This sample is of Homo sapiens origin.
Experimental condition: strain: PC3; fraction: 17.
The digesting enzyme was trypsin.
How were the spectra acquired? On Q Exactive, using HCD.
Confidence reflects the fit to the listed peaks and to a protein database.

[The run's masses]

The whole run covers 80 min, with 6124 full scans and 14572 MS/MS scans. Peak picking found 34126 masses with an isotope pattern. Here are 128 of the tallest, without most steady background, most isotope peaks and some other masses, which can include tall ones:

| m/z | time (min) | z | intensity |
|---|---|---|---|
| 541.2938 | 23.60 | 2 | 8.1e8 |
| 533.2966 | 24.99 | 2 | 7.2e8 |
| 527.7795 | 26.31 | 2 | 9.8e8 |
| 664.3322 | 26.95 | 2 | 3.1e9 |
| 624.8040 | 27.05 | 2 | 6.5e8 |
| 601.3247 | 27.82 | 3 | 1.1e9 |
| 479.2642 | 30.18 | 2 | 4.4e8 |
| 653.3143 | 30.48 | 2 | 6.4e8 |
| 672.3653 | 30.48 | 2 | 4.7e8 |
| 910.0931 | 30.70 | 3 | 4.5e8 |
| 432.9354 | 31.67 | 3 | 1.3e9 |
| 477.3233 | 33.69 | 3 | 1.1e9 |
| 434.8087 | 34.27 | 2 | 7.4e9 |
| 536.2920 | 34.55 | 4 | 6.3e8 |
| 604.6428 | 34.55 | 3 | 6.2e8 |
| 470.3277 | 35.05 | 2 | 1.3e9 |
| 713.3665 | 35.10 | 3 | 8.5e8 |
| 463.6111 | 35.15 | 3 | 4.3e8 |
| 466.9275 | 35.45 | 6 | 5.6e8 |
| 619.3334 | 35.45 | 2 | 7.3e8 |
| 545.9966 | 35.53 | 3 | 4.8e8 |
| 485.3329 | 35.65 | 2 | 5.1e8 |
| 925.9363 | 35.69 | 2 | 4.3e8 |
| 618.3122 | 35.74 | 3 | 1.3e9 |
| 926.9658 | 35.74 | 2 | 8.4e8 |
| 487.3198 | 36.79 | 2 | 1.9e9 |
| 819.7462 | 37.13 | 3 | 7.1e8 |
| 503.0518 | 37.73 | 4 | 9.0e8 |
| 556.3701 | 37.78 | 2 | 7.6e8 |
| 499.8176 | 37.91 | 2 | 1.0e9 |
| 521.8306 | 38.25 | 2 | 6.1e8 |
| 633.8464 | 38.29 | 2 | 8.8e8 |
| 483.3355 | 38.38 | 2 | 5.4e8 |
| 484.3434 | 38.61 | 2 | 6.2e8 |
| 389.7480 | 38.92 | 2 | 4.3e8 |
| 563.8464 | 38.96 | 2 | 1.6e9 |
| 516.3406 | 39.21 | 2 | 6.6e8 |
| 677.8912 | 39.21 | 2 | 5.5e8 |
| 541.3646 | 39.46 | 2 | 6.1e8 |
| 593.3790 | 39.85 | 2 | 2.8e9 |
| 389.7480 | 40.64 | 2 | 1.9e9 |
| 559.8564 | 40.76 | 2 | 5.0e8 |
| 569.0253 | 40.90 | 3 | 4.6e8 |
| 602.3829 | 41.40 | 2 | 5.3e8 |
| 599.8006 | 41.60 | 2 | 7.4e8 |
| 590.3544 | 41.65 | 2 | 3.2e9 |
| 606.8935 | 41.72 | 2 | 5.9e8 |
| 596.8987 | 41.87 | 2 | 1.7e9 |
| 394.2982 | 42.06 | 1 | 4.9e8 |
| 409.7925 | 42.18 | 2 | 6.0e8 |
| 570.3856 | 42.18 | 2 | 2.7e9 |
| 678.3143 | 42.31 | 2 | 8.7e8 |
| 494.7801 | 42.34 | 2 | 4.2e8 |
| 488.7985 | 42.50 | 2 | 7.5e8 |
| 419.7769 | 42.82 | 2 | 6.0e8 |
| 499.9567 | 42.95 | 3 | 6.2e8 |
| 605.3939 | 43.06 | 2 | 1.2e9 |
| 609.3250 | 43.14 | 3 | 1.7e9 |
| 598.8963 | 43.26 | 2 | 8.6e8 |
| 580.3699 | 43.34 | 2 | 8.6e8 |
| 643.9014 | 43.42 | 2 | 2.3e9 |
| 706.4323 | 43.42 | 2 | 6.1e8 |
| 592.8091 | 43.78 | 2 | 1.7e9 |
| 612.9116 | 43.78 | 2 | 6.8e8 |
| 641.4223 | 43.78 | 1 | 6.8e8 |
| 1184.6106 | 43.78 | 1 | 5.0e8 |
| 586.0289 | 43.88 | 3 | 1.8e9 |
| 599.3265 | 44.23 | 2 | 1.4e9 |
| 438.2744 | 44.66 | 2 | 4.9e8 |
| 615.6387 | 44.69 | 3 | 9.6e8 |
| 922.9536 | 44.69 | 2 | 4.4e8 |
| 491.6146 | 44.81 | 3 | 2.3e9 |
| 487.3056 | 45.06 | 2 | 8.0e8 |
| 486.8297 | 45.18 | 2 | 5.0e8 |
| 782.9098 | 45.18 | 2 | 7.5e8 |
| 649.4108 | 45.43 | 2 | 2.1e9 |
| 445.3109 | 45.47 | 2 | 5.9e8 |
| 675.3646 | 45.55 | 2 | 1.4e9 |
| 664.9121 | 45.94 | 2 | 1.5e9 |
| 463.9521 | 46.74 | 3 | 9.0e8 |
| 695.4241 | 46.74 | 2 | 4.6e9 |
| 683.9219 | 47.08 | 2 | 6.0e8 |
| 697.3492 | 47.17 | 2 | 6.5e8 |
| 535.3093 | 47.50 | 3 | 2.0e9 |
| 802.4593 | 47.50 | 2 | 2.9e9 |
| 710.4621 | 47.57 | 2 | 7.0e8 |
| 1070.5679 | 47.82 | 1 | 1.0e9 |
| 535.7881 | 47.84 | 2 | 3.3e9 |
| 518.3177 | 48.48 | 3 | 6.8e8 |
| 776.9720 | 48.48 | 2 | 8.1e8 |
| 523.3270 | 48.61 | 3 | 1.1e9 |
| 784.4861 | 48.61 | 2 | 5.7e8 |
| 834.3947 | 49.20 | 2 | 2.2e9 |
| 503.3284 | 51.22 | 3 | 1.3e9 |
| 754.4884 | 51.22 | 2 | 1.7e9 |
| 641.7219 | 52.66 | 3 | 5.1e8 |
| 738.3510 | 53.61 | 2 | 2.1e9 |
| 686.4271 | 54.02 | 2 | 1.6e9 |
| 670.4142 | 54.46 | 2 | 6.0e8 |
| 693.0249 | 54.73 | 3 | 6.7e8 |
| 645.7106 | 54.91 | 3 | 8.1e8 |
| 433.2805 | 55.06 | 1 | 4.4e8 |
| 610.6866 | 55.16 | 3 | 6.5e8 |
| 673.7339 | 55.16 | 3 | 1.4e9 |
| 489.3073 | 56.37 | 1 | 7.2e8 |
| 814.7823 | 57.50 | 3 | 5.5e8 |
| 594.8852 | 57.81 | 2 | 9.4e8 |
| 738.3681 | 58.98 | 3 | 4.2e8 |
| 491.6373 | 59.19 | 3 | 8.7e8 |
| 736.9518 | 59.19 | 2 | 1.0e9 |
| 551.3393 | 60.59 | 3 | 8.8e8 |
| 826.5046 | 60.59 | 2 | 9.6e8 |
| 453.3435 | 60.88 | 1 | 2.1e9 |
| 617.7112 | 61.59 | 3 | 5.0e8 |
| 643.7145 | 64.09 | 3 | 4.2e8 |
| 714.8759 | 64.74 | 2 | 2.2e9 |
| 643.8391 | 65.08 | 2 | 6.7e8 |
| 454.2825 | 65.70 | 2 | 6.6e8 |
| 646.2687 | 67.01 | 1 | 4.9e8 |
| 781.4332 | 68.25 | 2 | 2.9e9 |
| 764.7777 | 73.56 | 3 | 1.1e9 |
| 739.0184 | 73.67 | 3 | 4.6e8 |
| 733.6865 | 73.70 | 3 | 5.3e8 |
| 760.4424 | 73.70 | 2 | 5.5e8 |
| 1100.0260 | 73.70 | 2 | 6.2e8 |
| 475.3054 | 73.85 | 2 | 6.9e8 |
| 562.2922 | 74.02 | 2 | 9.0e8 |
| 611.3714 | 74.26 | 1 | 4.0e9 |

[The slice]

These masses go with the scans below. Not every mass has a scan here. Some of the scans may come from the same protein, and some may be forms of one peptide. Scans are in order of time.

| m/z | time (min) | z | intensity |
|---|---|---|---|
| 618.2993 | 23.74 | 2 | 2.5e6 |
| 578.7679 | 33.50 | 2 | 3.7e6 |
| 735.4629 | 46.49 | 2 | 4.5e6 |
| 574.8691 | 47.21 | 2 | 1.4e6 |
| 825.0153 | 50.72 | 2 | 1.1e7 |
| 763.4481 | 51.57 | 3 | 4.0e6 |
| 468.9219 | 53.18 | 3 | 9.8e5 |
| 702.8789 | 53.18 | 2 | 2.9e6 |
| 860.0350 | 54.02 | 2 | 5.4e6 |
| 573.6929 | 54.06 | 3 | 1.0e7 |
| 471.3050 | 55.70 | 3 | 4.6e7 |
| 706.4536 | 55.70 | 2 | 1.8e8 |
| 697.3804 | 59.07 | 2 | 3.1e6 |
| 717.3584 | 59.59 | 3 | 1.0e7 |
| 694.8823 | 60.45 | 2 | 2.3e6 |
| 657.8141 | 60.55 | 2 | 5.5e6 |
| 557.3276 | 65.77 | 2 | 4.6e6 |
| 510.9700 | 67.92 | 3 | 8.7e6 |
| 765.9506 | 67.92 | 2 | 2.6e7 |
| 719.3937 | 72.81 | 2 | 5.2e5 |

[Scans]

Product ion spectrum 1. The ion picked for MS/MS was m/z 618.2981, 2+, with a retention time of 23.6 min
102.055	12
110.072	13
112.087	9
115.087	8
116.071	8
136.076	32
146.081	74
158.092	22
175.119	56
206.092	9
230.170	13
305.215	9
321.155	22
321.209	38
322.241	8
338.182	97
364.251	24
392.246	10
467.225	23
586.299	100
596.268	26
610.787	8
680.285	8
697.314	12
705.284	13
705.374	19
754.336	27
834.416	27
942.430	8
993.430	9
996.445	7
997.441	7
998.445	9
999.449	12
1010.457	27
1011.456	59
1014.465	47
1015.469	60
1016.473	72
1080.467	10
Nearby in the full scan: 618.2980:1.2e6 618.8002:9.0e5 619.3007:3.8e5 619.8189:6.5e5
Possible peptides:
1. (tmtpro)-SM(ox)TEEYR (confident, 99%)
From: Far upstream element-binding protein 2 (KHSRP, Q92945)
Labelled peaks:
102.055 → immonium E
112.087 → immonium R-17
136.076 → immonium Y
158.092 → y1-17
175.119 → y1
305.215 → intact tag
321.155 → y2-17
338.182 → y2
364.251 → a1
392.246 → b1
467.225 → y3
586.299 → precursor-64^2+
596.268 → y4
680.285 → y5-17
697.314 → y5
705.374 → b4-64
834.416 → b5-64

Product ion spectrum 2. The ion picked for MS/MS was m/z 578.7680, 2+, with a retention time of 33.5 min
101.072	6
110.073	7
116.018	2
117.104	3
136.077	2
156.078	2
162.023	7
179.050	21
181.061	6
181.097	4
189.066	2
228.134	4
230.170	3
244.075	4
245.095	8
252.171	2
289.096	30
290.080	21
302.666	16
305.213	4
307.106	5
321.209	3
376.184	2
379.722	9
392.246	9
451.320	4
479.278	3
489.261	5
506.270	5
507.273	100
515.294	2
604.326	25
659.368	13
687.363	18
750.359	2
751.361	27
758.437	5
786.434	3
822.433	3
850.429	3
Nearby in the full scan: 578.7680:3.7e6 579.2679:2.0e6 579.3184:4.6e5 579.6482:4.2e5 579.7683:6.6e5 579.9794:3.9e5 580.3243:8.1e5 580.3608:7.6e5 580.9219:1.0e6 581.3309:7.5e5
Possible peptides:
1. (tmtpro)-SDPM(ox)VQC(cam) (confident, 99%)
From: Elongation factor 2 (EEF2, P13639)
Labelled peaks:
101.072 → immonium Q
179.050 → y1
228.134 → int VQ
245.095 → int PM(ox)
289.096 → y2-18
290.080 → y2-17
305.213 → intact tag
307.106 → y2
392.246 → b1
479.278 → a2
489.261 → b2-18
507.273 → b2
604.326 → b3
687.363 → b4-64
751.361 → b4
786.434 → b5-64
822.433 → a5
850.429 → b5

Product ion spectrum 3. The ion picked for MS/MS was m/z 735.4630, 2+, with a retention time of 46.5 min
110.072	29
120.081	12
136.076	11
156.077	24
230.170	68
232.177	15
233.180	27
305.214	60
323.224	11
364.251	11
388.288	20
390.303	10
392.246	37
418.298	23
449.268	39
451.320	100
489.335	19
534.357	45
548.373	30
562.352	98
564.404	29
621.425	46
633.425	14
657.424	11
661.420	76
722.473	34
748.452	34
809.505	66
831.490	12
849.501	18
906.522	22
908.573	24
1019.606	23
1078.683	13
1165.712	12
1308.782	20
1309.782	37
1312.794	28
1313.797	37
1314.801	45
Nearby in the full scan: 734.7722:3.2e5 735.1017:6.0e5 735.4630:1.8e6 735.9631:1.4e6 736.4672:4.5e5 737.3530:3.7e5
Possible peptides:
1. (tmtpro)-SGLVSTGLK(tmtpro) (confident, 99%)
From: Elongation factor 2 (EEF2, P13639)
Labelled peaks:
305.214 → intact tag
364.251 → a1
392.246 → b1
449.268 → b2
451.320 → y1
534.357 → a3
562.352 → b3
564.404 → y2
621.425 → y3
633.425 → a4
661.420 → b4
722.473 → y4
748.452 → b5
809.505 → y5
831.490 → b6-18
849.501 → b6
906.522 → b7
908.573 → y6
1019.606 → b8
1078.683 → y8

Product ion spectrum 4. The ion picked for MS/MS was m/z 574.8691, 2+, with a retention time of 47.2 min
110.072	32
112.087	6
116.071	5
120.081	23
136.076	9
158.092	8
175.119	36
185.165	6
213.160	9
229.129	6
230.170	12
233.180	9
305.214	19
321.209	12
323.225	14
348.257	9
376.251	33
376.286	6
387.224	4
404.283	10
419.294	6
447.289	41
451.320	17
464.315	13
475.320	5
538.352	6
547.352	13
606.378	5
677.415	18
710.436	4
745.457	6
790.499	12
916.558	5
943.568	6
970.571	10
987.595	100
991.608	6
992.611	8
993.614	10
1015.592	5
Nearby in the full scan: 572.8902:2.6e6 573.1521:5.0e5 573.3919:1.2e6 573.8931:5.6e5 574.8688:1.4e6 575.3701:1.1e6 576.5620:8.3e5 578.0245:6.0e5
Possible peptides:
1. (tmtpro)-VTTALLAR (confident, 99%)
From: Spermatogenesis-associated protein 20 (SPATA20, Q8TB22)
Labelled peaks:
112.087 → immonium R-17
158.092 → y1-17
175.119 → y1
229.129 → y2-17
305.214 → intact tag
376.286 → a1
404.283 → b1
606.378 → b3
677.415 → b4
745.457 → y7
790.499 → b5

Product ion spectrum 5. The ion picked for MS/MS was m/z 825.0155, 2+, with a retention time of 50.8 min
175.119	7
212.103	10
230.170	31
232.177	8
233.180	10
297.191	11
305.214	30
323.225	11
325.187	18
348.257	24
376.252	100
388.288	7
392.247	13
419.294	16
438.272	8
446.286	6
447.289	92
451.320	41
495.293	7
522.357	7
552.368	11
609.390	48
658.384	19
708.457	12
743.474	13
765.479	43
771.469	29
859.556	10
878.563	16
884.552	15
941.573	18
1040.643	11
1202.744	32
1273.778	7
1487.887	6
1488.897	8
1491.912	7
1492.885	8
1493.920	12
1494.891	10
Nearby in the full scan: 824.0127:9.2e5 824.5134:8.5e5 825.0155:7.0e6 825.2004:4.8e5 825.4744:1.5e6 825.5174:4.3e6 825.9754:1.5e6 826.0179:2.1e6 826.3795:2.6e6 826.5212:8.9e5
Possible peptides:
1. (tmtpro)-AAPGGLIGVGTK(tmtpro) (confident, 99%)
From: Eukaryotic translation initiation factor 2 subunit 3B (EIF2S3B, Q2VIR3) (or a close relative)
Labelled peaks:
212.103 → int PGG
305.214 → intact tag
325.187 → int PGGL
348.257 → a1
376.252 → b1
419.294 → a2
438.272 → int PGGLI
447.289 → b2
451.320 → y1
495.293 → int PGGLIG
552.368 → y2
609.390 → y3
658.384 → b5
708.457 → y4
743.474 → a6
765.479 → y5
771.469 → b6
878.563 → y6
884.552 → b7
941.573 → b8
1040.643 → b9
1202.744 → y10
1273.778 → y11

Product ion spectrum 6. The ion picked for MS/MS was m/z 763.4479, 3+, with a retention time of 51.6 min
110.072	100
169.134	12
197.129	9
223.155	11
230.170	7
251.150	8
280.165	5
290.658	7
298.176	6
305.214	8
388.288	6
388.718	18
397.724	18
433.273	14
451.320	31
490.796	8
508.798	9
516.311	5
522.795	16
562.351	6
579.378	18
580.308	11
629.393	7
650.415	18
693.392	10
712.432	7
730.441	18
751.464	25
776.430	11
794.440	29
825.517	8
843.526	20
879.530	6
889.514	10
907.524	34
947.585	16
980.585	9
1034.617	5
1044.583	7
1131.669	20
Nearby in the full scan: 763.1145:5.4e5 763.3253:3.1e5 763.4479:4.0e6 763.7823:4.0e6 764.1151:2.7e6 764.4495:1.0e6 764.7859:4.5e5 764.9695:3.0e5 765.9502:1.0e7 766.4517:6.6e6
Possible peptides:
1. (tmtpro)-QM(ox)ITIHLPSPVTAQK(tmtpro) (confident, 99%)
From: Elongation factor 2 (EEF2, P13639)
Labelled peaks:
110.072 → immonium H
169.134 → int PV-28
197.129 → int PV
223.155 → int IH-28
251.150 → int IH
280.165 → int LPS-18
298.176 → int LPS
305.214 → intact tag
433.273 → b1
451.320 → y1
516.311 → b2-64
522.795 → b6^2+
562.351 → y2-17
579.378 → y2
580.308 → b2
629.393 → b3-64
650.415 → y3
693.392 → b3
730.441 → b4-64
751.464 → y4
776.430 → b4-18
794.440 → b4
843.526 → b5-64
879.530 → a5
889.514 → b5-18
907.524 → b5
947.585 → y6
980.585 → b6-64
1034.617 → y7
1044.583 → b6
1131.669 → y8

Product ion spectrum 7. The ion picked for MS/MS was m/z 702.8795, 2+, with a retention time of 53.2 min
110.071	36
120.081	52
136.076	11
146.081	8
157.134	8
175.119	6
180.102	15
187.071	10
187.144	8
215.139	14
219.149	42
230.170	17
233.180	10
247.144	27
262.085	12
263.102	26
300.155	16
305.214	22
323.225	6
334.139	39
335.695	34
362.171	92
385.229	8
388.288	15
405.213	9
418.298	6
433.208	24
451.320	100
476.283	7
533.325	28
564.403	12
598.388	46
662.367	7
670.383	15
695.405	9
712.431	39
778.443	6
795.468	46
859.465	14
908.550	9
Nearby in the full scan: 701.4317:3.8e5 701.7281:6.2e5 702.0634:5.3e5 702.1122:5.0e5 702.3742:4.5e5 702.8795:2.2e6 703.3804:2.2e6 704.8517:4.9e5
Possible peptides:
1. VFDAIM(ox)NFK(tmtpro) (confident, 99%)
From: Elongation factor 2 (EEF2, P13639)
Labelled peaks:
120.081 → immonium F
187.071 → int DA
219.149 → a2
247.144 → b2
262.085 → int M(ox)N
263.102 → int FD
300.155 → int DAI
305.214 → intact tag
334.139 → int FDA
362.171 → b3
405.213 → a4
433.208 → b4
451.320 → y1
598.388 → y2
695.405 → y3-17
712.431 → y3
795.468 → y4-64
859.465 → y4
908.550 → y5-64

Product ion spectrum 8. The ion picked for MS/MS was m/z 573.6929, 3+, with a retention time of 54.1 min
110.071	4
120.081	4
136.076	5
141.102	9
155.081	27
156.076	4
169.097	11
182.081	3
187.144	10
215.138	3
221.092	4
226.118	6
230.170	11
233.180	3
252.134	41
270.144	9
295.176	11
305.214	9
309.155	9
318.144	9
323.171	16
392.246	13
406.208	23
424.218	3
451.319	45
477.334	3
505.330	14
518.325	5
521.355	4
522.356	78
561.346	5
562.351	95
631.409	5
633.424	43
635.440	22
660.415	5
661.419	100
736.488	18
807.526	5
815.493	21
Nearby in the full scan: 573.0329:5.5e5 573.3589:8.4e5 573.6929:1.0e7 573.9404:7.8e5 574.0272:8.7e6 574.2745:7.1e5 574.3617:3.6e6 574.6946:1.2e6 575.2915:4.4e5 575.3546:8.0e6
Possible peptides:
1. (tmtpro)-SLGVPGPATLAK(tmtpro) (confident, 99%)
From: FLYWCH family member 2 (FLYWCH2, Q96CP2)
Labelled peaks:
141.102 → int PA-28
155.081 → int PG
169.097 → int PA
187.144 → int TL-28
215.138 → int TL
226.118 → int GPA
252.134 → int PGP
270.144 → int PAT
305.214 → intact tag
323.171 → int PGPA
392.246 → b1
424.218 → int PGPAT
451.319 → y1
477.334 → a2
505.330 → b2
522.356 → y2
562.351 → b3
633.424 → a4
635.440 → y3
661.419 → b4
736.488 → y4
807.526 → y5
815.493 → b6

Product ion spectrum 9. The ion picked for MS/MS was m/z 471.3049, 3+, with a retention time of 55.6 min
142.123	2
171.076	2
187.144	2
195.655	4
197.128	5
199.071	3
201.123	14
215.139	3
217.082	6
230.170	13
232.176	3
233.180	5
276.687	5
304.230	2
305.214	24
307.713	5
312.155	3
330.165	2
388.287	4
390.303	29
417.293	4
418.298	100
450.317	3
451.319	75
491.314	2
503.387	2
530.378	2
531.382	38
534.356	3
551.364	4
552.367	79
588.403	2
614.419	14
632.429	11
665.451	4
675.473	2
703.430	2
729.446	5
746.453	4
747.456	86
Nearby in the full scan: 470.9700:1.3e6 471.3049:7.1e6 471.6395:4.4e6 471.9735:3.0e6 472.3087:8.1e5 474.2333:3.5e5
Possible peptides:
1. (tmtpro)-ILTDITK(tmtpro) (confident, 99%)
From: Elongation factor 2 (EEF2, P13639)
Labelled peaks:
187.144 → int LT-28
197.128 → int LT-18
199.071 → int TD-18
215.139 → int LT
217.082 → int TD
276.687 → y2^2+
305.214 → intact tag
312.155 → int LTD-18
330.165 → int LTD
390.303 → a1
418.298 → b1
451.319 → y1
503.387 → a2
531.382 → b2
534.356 → y2-18
552.367 → y2
614.419 → b3-18
632.429 → b3
665.451 → y3
729.446 → b4-18
747.456 → b4

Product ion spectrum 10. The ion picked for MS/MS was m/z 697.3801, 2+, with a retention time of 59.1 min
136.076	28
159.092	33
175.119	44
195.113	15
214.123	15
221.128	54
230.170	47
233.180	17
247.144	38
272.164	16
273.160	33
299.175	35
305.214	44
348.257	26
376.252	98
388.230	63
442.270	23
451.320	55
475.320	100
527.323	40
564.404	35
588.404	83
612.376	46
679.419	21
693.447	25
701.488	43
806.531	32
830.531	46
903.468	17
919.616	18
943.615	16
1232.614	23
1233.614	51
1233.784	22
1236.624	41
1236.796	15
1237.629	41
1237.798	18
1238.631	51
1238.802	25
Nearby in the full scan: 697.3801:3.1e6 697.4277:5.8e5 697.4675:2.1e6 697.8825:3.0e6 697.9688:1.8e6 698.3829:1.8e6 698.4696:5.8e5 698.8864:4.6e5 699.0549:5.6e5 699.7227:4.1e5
Possible peptides:
1. (tmtpro)-WSLWEGGVR (probable, 90%)
From: Arylsulfatase B (ARSB, P15848)
Labelled peaks:
159.092 → immonium W
175.119 → y1
305.214 → intact tag
388.230 → y4
903.468 → y8

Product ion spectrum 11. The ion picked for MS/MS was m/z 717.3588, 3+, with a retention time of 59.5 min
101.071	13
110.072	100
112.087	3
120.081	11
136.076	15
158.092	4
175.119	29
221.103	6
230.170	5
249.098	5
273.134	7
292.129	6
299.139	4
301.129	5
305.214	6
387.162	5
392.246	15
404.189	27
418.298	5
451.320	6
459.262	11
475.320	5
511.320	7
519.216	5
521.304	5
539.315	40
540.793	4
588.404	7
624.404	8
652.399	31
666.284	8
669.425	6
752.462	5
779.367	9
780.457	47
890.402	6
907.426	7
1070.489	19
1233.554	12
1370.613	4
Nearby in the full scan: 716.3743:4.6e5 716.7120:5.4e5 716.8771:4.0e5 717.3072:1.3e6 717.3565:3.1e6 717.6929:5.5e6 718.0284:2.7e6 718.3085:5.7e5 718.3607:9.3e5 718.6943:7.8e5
Possible peptides:
1. (tmtpro)-SFIQHYYQLFDNDR (confident, 99%)
From: Nuclear transport factor 2 (NUTF2, P61970)
Labelled peaks:
101.071 → immonium Q
110.072 → immonium H
112.087 → immonium R-17
120.081 → immonium F
136.076 → immonium Y
158.092 → y1-17
175.119 → y1
273.134 → int HY-28
292.129 → int YQ
301.129 → int HY
305.214 → intact tag
387.162 → y3-17
392.246 → b1
404.189 → y3
459.262 → b5^2+
511.320 → a2
519.216 → y4
521.304 → b2-18
539.315 → b2
540.793 → b6^2+
624.404 → a3
652.399 → b3
666.284 → y5
752.462 → a4
779.367 → y6
780.457 → b4
890.402 → y7-17
907.426 → y7
1070.489 → y8
1233.554 → y9
1370.613 → y10

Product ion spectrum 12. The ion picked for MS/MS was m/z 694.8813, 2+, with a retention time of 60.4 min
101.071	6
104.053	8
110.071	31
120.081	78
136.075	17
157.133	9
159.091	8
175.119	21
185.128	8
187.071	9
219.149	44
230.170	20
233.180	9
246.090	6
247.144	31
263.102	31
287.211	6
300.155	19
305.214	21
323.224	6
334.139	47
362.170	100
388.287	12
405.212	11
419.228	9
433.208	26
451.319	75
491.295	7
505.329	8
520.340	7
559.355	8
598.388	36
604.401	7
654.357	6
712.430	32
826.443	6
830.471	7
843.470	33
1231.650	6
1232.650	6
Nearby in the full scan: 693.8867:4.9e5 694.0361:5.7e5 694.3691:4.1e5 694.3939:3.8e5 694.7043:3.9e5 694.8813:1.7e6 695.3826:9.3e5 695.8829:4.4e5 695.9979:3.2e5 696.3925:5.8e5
Compared with scan 7, the neutral mass is about 16.00 Da lighter. Recurring here: that scan's b2, b3, b4, y1, y2 and y3. Moved by the same mass: that scan's y4 to 843.470.
Possible peptides:
1. VFDAIMNFK(tmtpro) (confident, 99%)
From: Elongation factor 2 (EEF2, P13639)
Labelled peaks:
104.053 → immonium M
120.081 → immonium F
157.133 → int AI-28
185.128 → int AI
187.071 → int DA
219.149 → a2
246.090 → int MN
247.144 → b2
263.102 → int FD
300.155 → int DAI
305.214 → intact tag
334.139 → int FDA
362.170 → b3
405.212 → a4
433.208 → b4
451.319 → y1
598.388 → y2
712.430 → y3
826.443 → y4-17
843.470 → y4

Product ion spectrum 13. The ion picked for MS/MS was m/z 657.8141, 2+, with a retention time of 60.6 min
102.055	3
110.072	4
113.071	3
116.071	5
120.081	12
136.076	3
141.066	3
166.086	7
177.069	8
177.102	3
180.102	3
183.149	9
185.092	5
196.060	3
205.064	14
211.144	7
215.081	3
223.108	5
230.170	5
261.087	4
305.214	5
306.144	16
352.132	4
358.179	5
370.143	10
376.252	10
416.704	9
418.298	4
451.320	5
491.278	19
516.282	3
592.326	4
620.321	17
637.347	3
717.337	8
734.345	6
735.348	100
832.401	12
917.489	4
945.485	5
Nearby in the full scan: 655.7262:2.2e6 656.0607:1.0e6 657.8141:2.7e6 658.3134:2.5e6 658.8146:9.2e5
Possible peptides:
1. (tmtpro)-ADEDPIM(ox)GF (confident, 99%)
From: Nuclear transport factor 2 (NUTF2, P61970)
Labelled peaks:
102.055 → immonium E
120.081 → immonium F
166.086 → y1
177.069 → int M(ox)G-28
183.149 → int PI-28
205.064 → int M(ox)G
211.144 → int PI
223.108 → y2
305.214 → intact tag
306.144 → y3-64
352.132 → y3-18
358.179 → int PIM(ox)
370.143 → y3
376.252 → b1
491.278 → b2
516.282 → y5-64
592.326 → a3
620.321 → b3
717.337 → b4-18
735.348 → b4
832.401 → b5
917.489 → a6
945.485 → b6

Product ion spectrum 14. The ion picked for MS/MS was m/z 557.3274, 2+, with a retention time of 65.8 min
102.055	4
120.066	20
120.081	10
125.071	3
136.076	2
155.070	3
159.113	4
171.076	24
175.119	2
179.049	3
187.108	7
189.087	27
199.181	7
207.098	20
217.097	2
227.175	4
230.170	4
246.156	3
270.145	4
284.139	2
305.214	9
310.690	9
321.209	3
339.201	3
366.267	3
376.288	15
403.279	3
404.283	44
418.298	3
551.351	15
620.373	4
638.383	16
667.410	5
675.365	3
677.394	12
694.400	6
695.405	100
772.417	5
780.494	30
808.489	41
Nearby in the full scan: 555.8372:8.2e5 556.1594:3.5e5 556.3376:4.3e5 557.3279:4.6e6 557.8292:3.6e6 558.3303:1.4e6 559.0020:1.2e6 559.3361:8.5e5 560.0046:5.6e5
Possible peptides:
1. (tmtpro)-VFSGLVST (confident, 99%)
From: Elongation factor 2 (EEF2, P13639)
Labelled peaks:
102.055 → y1-18
120.066 → y1
120.081 → immonium F
159.113 → int VS-28
187.108 → int VS
189.087 → y2-18
207.098 → y2
305.214 → intact tag
376.288 → a1
404.283 → b1
551.351 → b2
620.373 → b3-18
638.383 → b3
667.410 → a4
677.394 → b4-18
695.405 → b4
780.494 → a5
808.489 → b5

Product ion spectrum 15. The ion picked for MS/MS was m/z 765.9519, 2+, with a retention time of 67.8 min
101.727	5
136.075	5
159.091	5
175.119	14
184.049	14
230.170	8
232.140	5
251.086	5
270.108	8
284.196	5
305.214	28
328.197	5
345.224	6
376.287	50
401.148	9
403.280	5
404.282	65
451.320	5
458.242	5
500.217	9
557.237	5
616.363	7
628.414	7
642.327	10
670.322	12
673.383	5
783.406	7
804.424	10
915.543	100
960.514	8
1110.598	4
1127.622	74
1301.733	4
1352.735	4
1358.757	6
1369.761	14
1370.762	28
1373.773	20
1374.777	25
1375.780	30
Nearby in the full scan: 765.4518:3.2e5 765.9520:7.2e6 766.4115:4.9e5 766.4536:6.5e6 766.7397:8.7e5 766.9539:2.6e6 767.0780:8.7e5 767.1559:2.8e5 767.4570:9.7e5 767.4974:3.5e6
Possible peptides:
1. (tmtpro)-VPDGMVGLIIGR (confident, 99%)
From: Far upstream element-binding protein 2 (KHSRP, Q92945)
Labelled peaks:
175.119 → y1
232.140 → y2
270.108 → int PDG
284.196 → int GLI
305.214 → intact tag
328.197 → y3-17
345.224 → y3
376.287 → a1
401.148 → int PDGM
404.282 → b1
500.217 → int PDGMV
557.237 → int PDGMVG
616.363 → b3
628.414 → y6
673.383 → b4
804.424 → b5
915.543 → y9
960.514 → b7
1110.598 → y11-17
1127.622 → y11

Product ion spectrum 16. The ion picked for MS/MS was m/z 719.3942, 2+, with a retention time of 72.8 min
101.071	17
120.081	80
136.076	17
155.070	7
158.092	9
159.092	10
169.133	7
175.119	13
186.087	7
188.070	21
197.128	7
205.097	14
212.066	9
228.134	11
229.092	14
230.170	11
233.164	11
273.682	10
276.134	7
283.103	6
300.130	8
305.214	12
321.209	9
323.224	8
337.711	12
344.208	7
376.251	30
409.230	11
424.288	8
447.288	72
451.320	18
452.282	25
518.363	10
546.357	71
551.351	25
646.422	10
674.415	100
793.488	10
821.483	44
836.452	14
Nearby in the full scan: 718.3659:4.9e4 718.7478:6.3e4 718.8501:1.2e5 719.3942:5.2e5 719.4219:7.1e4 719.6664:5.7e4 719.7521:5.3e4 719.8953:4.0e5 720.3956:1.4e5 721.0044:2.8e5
Possible peptides:
1. (tmtpro)-AAVQFLNNAW (confident, 99%)
From: U3 small nucleolar RNA-associated protein NOL7 (NOL7, Q9UMY1)
Labelled peaks:
101.071 → immonium Q
120.081 → immonium F
158.092 → int NA-28
159.092 → immonium W
186.087 → int NA
205.097 → y1
228.134 → int VQ
229.092 → int NN
276.134 → y2
300.130 → int NNA
305.214 → intact tag
376.251 → b1
447.288 → b2
518.363 → a3
546.357 → b3
646.422 → a4
674.415 → b4
793.488 → a5
821.483 → b5

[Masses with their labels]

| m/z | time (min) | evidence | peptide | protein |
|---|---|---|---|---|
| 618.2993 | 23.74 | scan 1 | (tmtpro)-SM(ox)TEEYR | KHSRP |
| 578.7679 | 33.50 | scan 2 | (tmtpro)-SDPM(ox)VQC(cam) | EEF2 |
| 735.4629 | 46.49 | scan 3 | (tmtpro)-SGLVSTGLK(tmtpro) | EEF2 |
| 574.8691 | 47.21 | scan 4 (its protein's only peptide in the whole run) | (tmtpro)-VTTALLAR | SPATA20 (rests on one peptide) |
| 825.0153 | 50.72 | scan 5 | (tmtpro)-AAPGGLIGVGTK(tmtpro) | EIF2S3B (or a close relative) |
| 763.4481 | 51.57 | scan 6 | (tmtpro)-QM(ox)ITIHLPSPVTAQK(tmtpro) | EEF2 |
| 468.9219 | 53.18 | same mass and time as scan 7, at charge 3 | VFDAIM(ox)NFK(tmtpro) | EEF2 |
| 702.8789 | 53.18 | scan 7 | VFDAIM(ox)NFK(tmtpro) | EEF2 |
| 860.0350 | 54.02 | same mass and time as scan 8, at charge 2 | (tmtpro)-SLGVPGPATLAK(tmtpro) | FLYWCH2 |
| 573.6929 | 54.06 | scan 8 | (tmtpro)-SLGVPGPATLAK(tmtpro) | FLYWCH2 |
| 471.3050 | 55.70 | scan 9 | (tmtpro)-ILTDITK(tmtpro) | EEF2 |
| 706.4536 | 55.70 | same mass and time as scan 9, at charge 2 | (tmtpro)-ILTDITK(tmtpro) | EEF2 |
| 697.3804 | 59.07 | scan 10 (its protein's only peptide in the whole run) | (tmtpro)-WSLWEGGVR | ARSB (rests on one peptide) |
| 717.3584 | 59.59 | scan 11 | (tmtpro)-SFIQHYYQLFDNDR | NUTF2 |
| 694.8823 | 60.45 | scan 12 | VFDAIMNFK(tmtpro) | EEF2 |
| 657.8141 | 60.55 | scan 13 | (tmtpro)-ADEDPIM(ox)GF | NUTF2 |
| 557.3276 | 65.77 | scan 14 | (tmtpro)-VFSGLVST | EEF2 |
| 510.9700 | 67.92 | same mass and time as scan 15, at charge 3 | (tmtpro)-VPDGMVGLIIGR | KHSRP |
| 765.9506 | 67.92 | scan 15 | (tmtpro)-VPDGMVGLIIGR | KHSRP |
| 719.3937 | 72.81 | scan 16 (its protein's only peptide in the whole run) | (tmtpro)-AAVQFLNNAW | NOL7 (rests on one peptide) |

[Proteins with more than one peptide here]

- Scans 1 and 15: 2 peptides of Far upstream element-binding protein 2 (KHSRP, Q92945). These scans cover residues 144-162 of its 711 residues.
- Scans 2, 3, 6, 7, 9, 12 and 14: 6 peptides of Elongation factor 2 (EEF2, P13639). These scans cover residues 300-308, 352-366, 416-426, 530-536 and 661-667 of its 858 residues.
- Scans 11 and 13: 2 peptides of Nuclear transport factor 2 (NUTF2, P61970). These scans cover residues 13-26 and 91-99 of its 127 residues.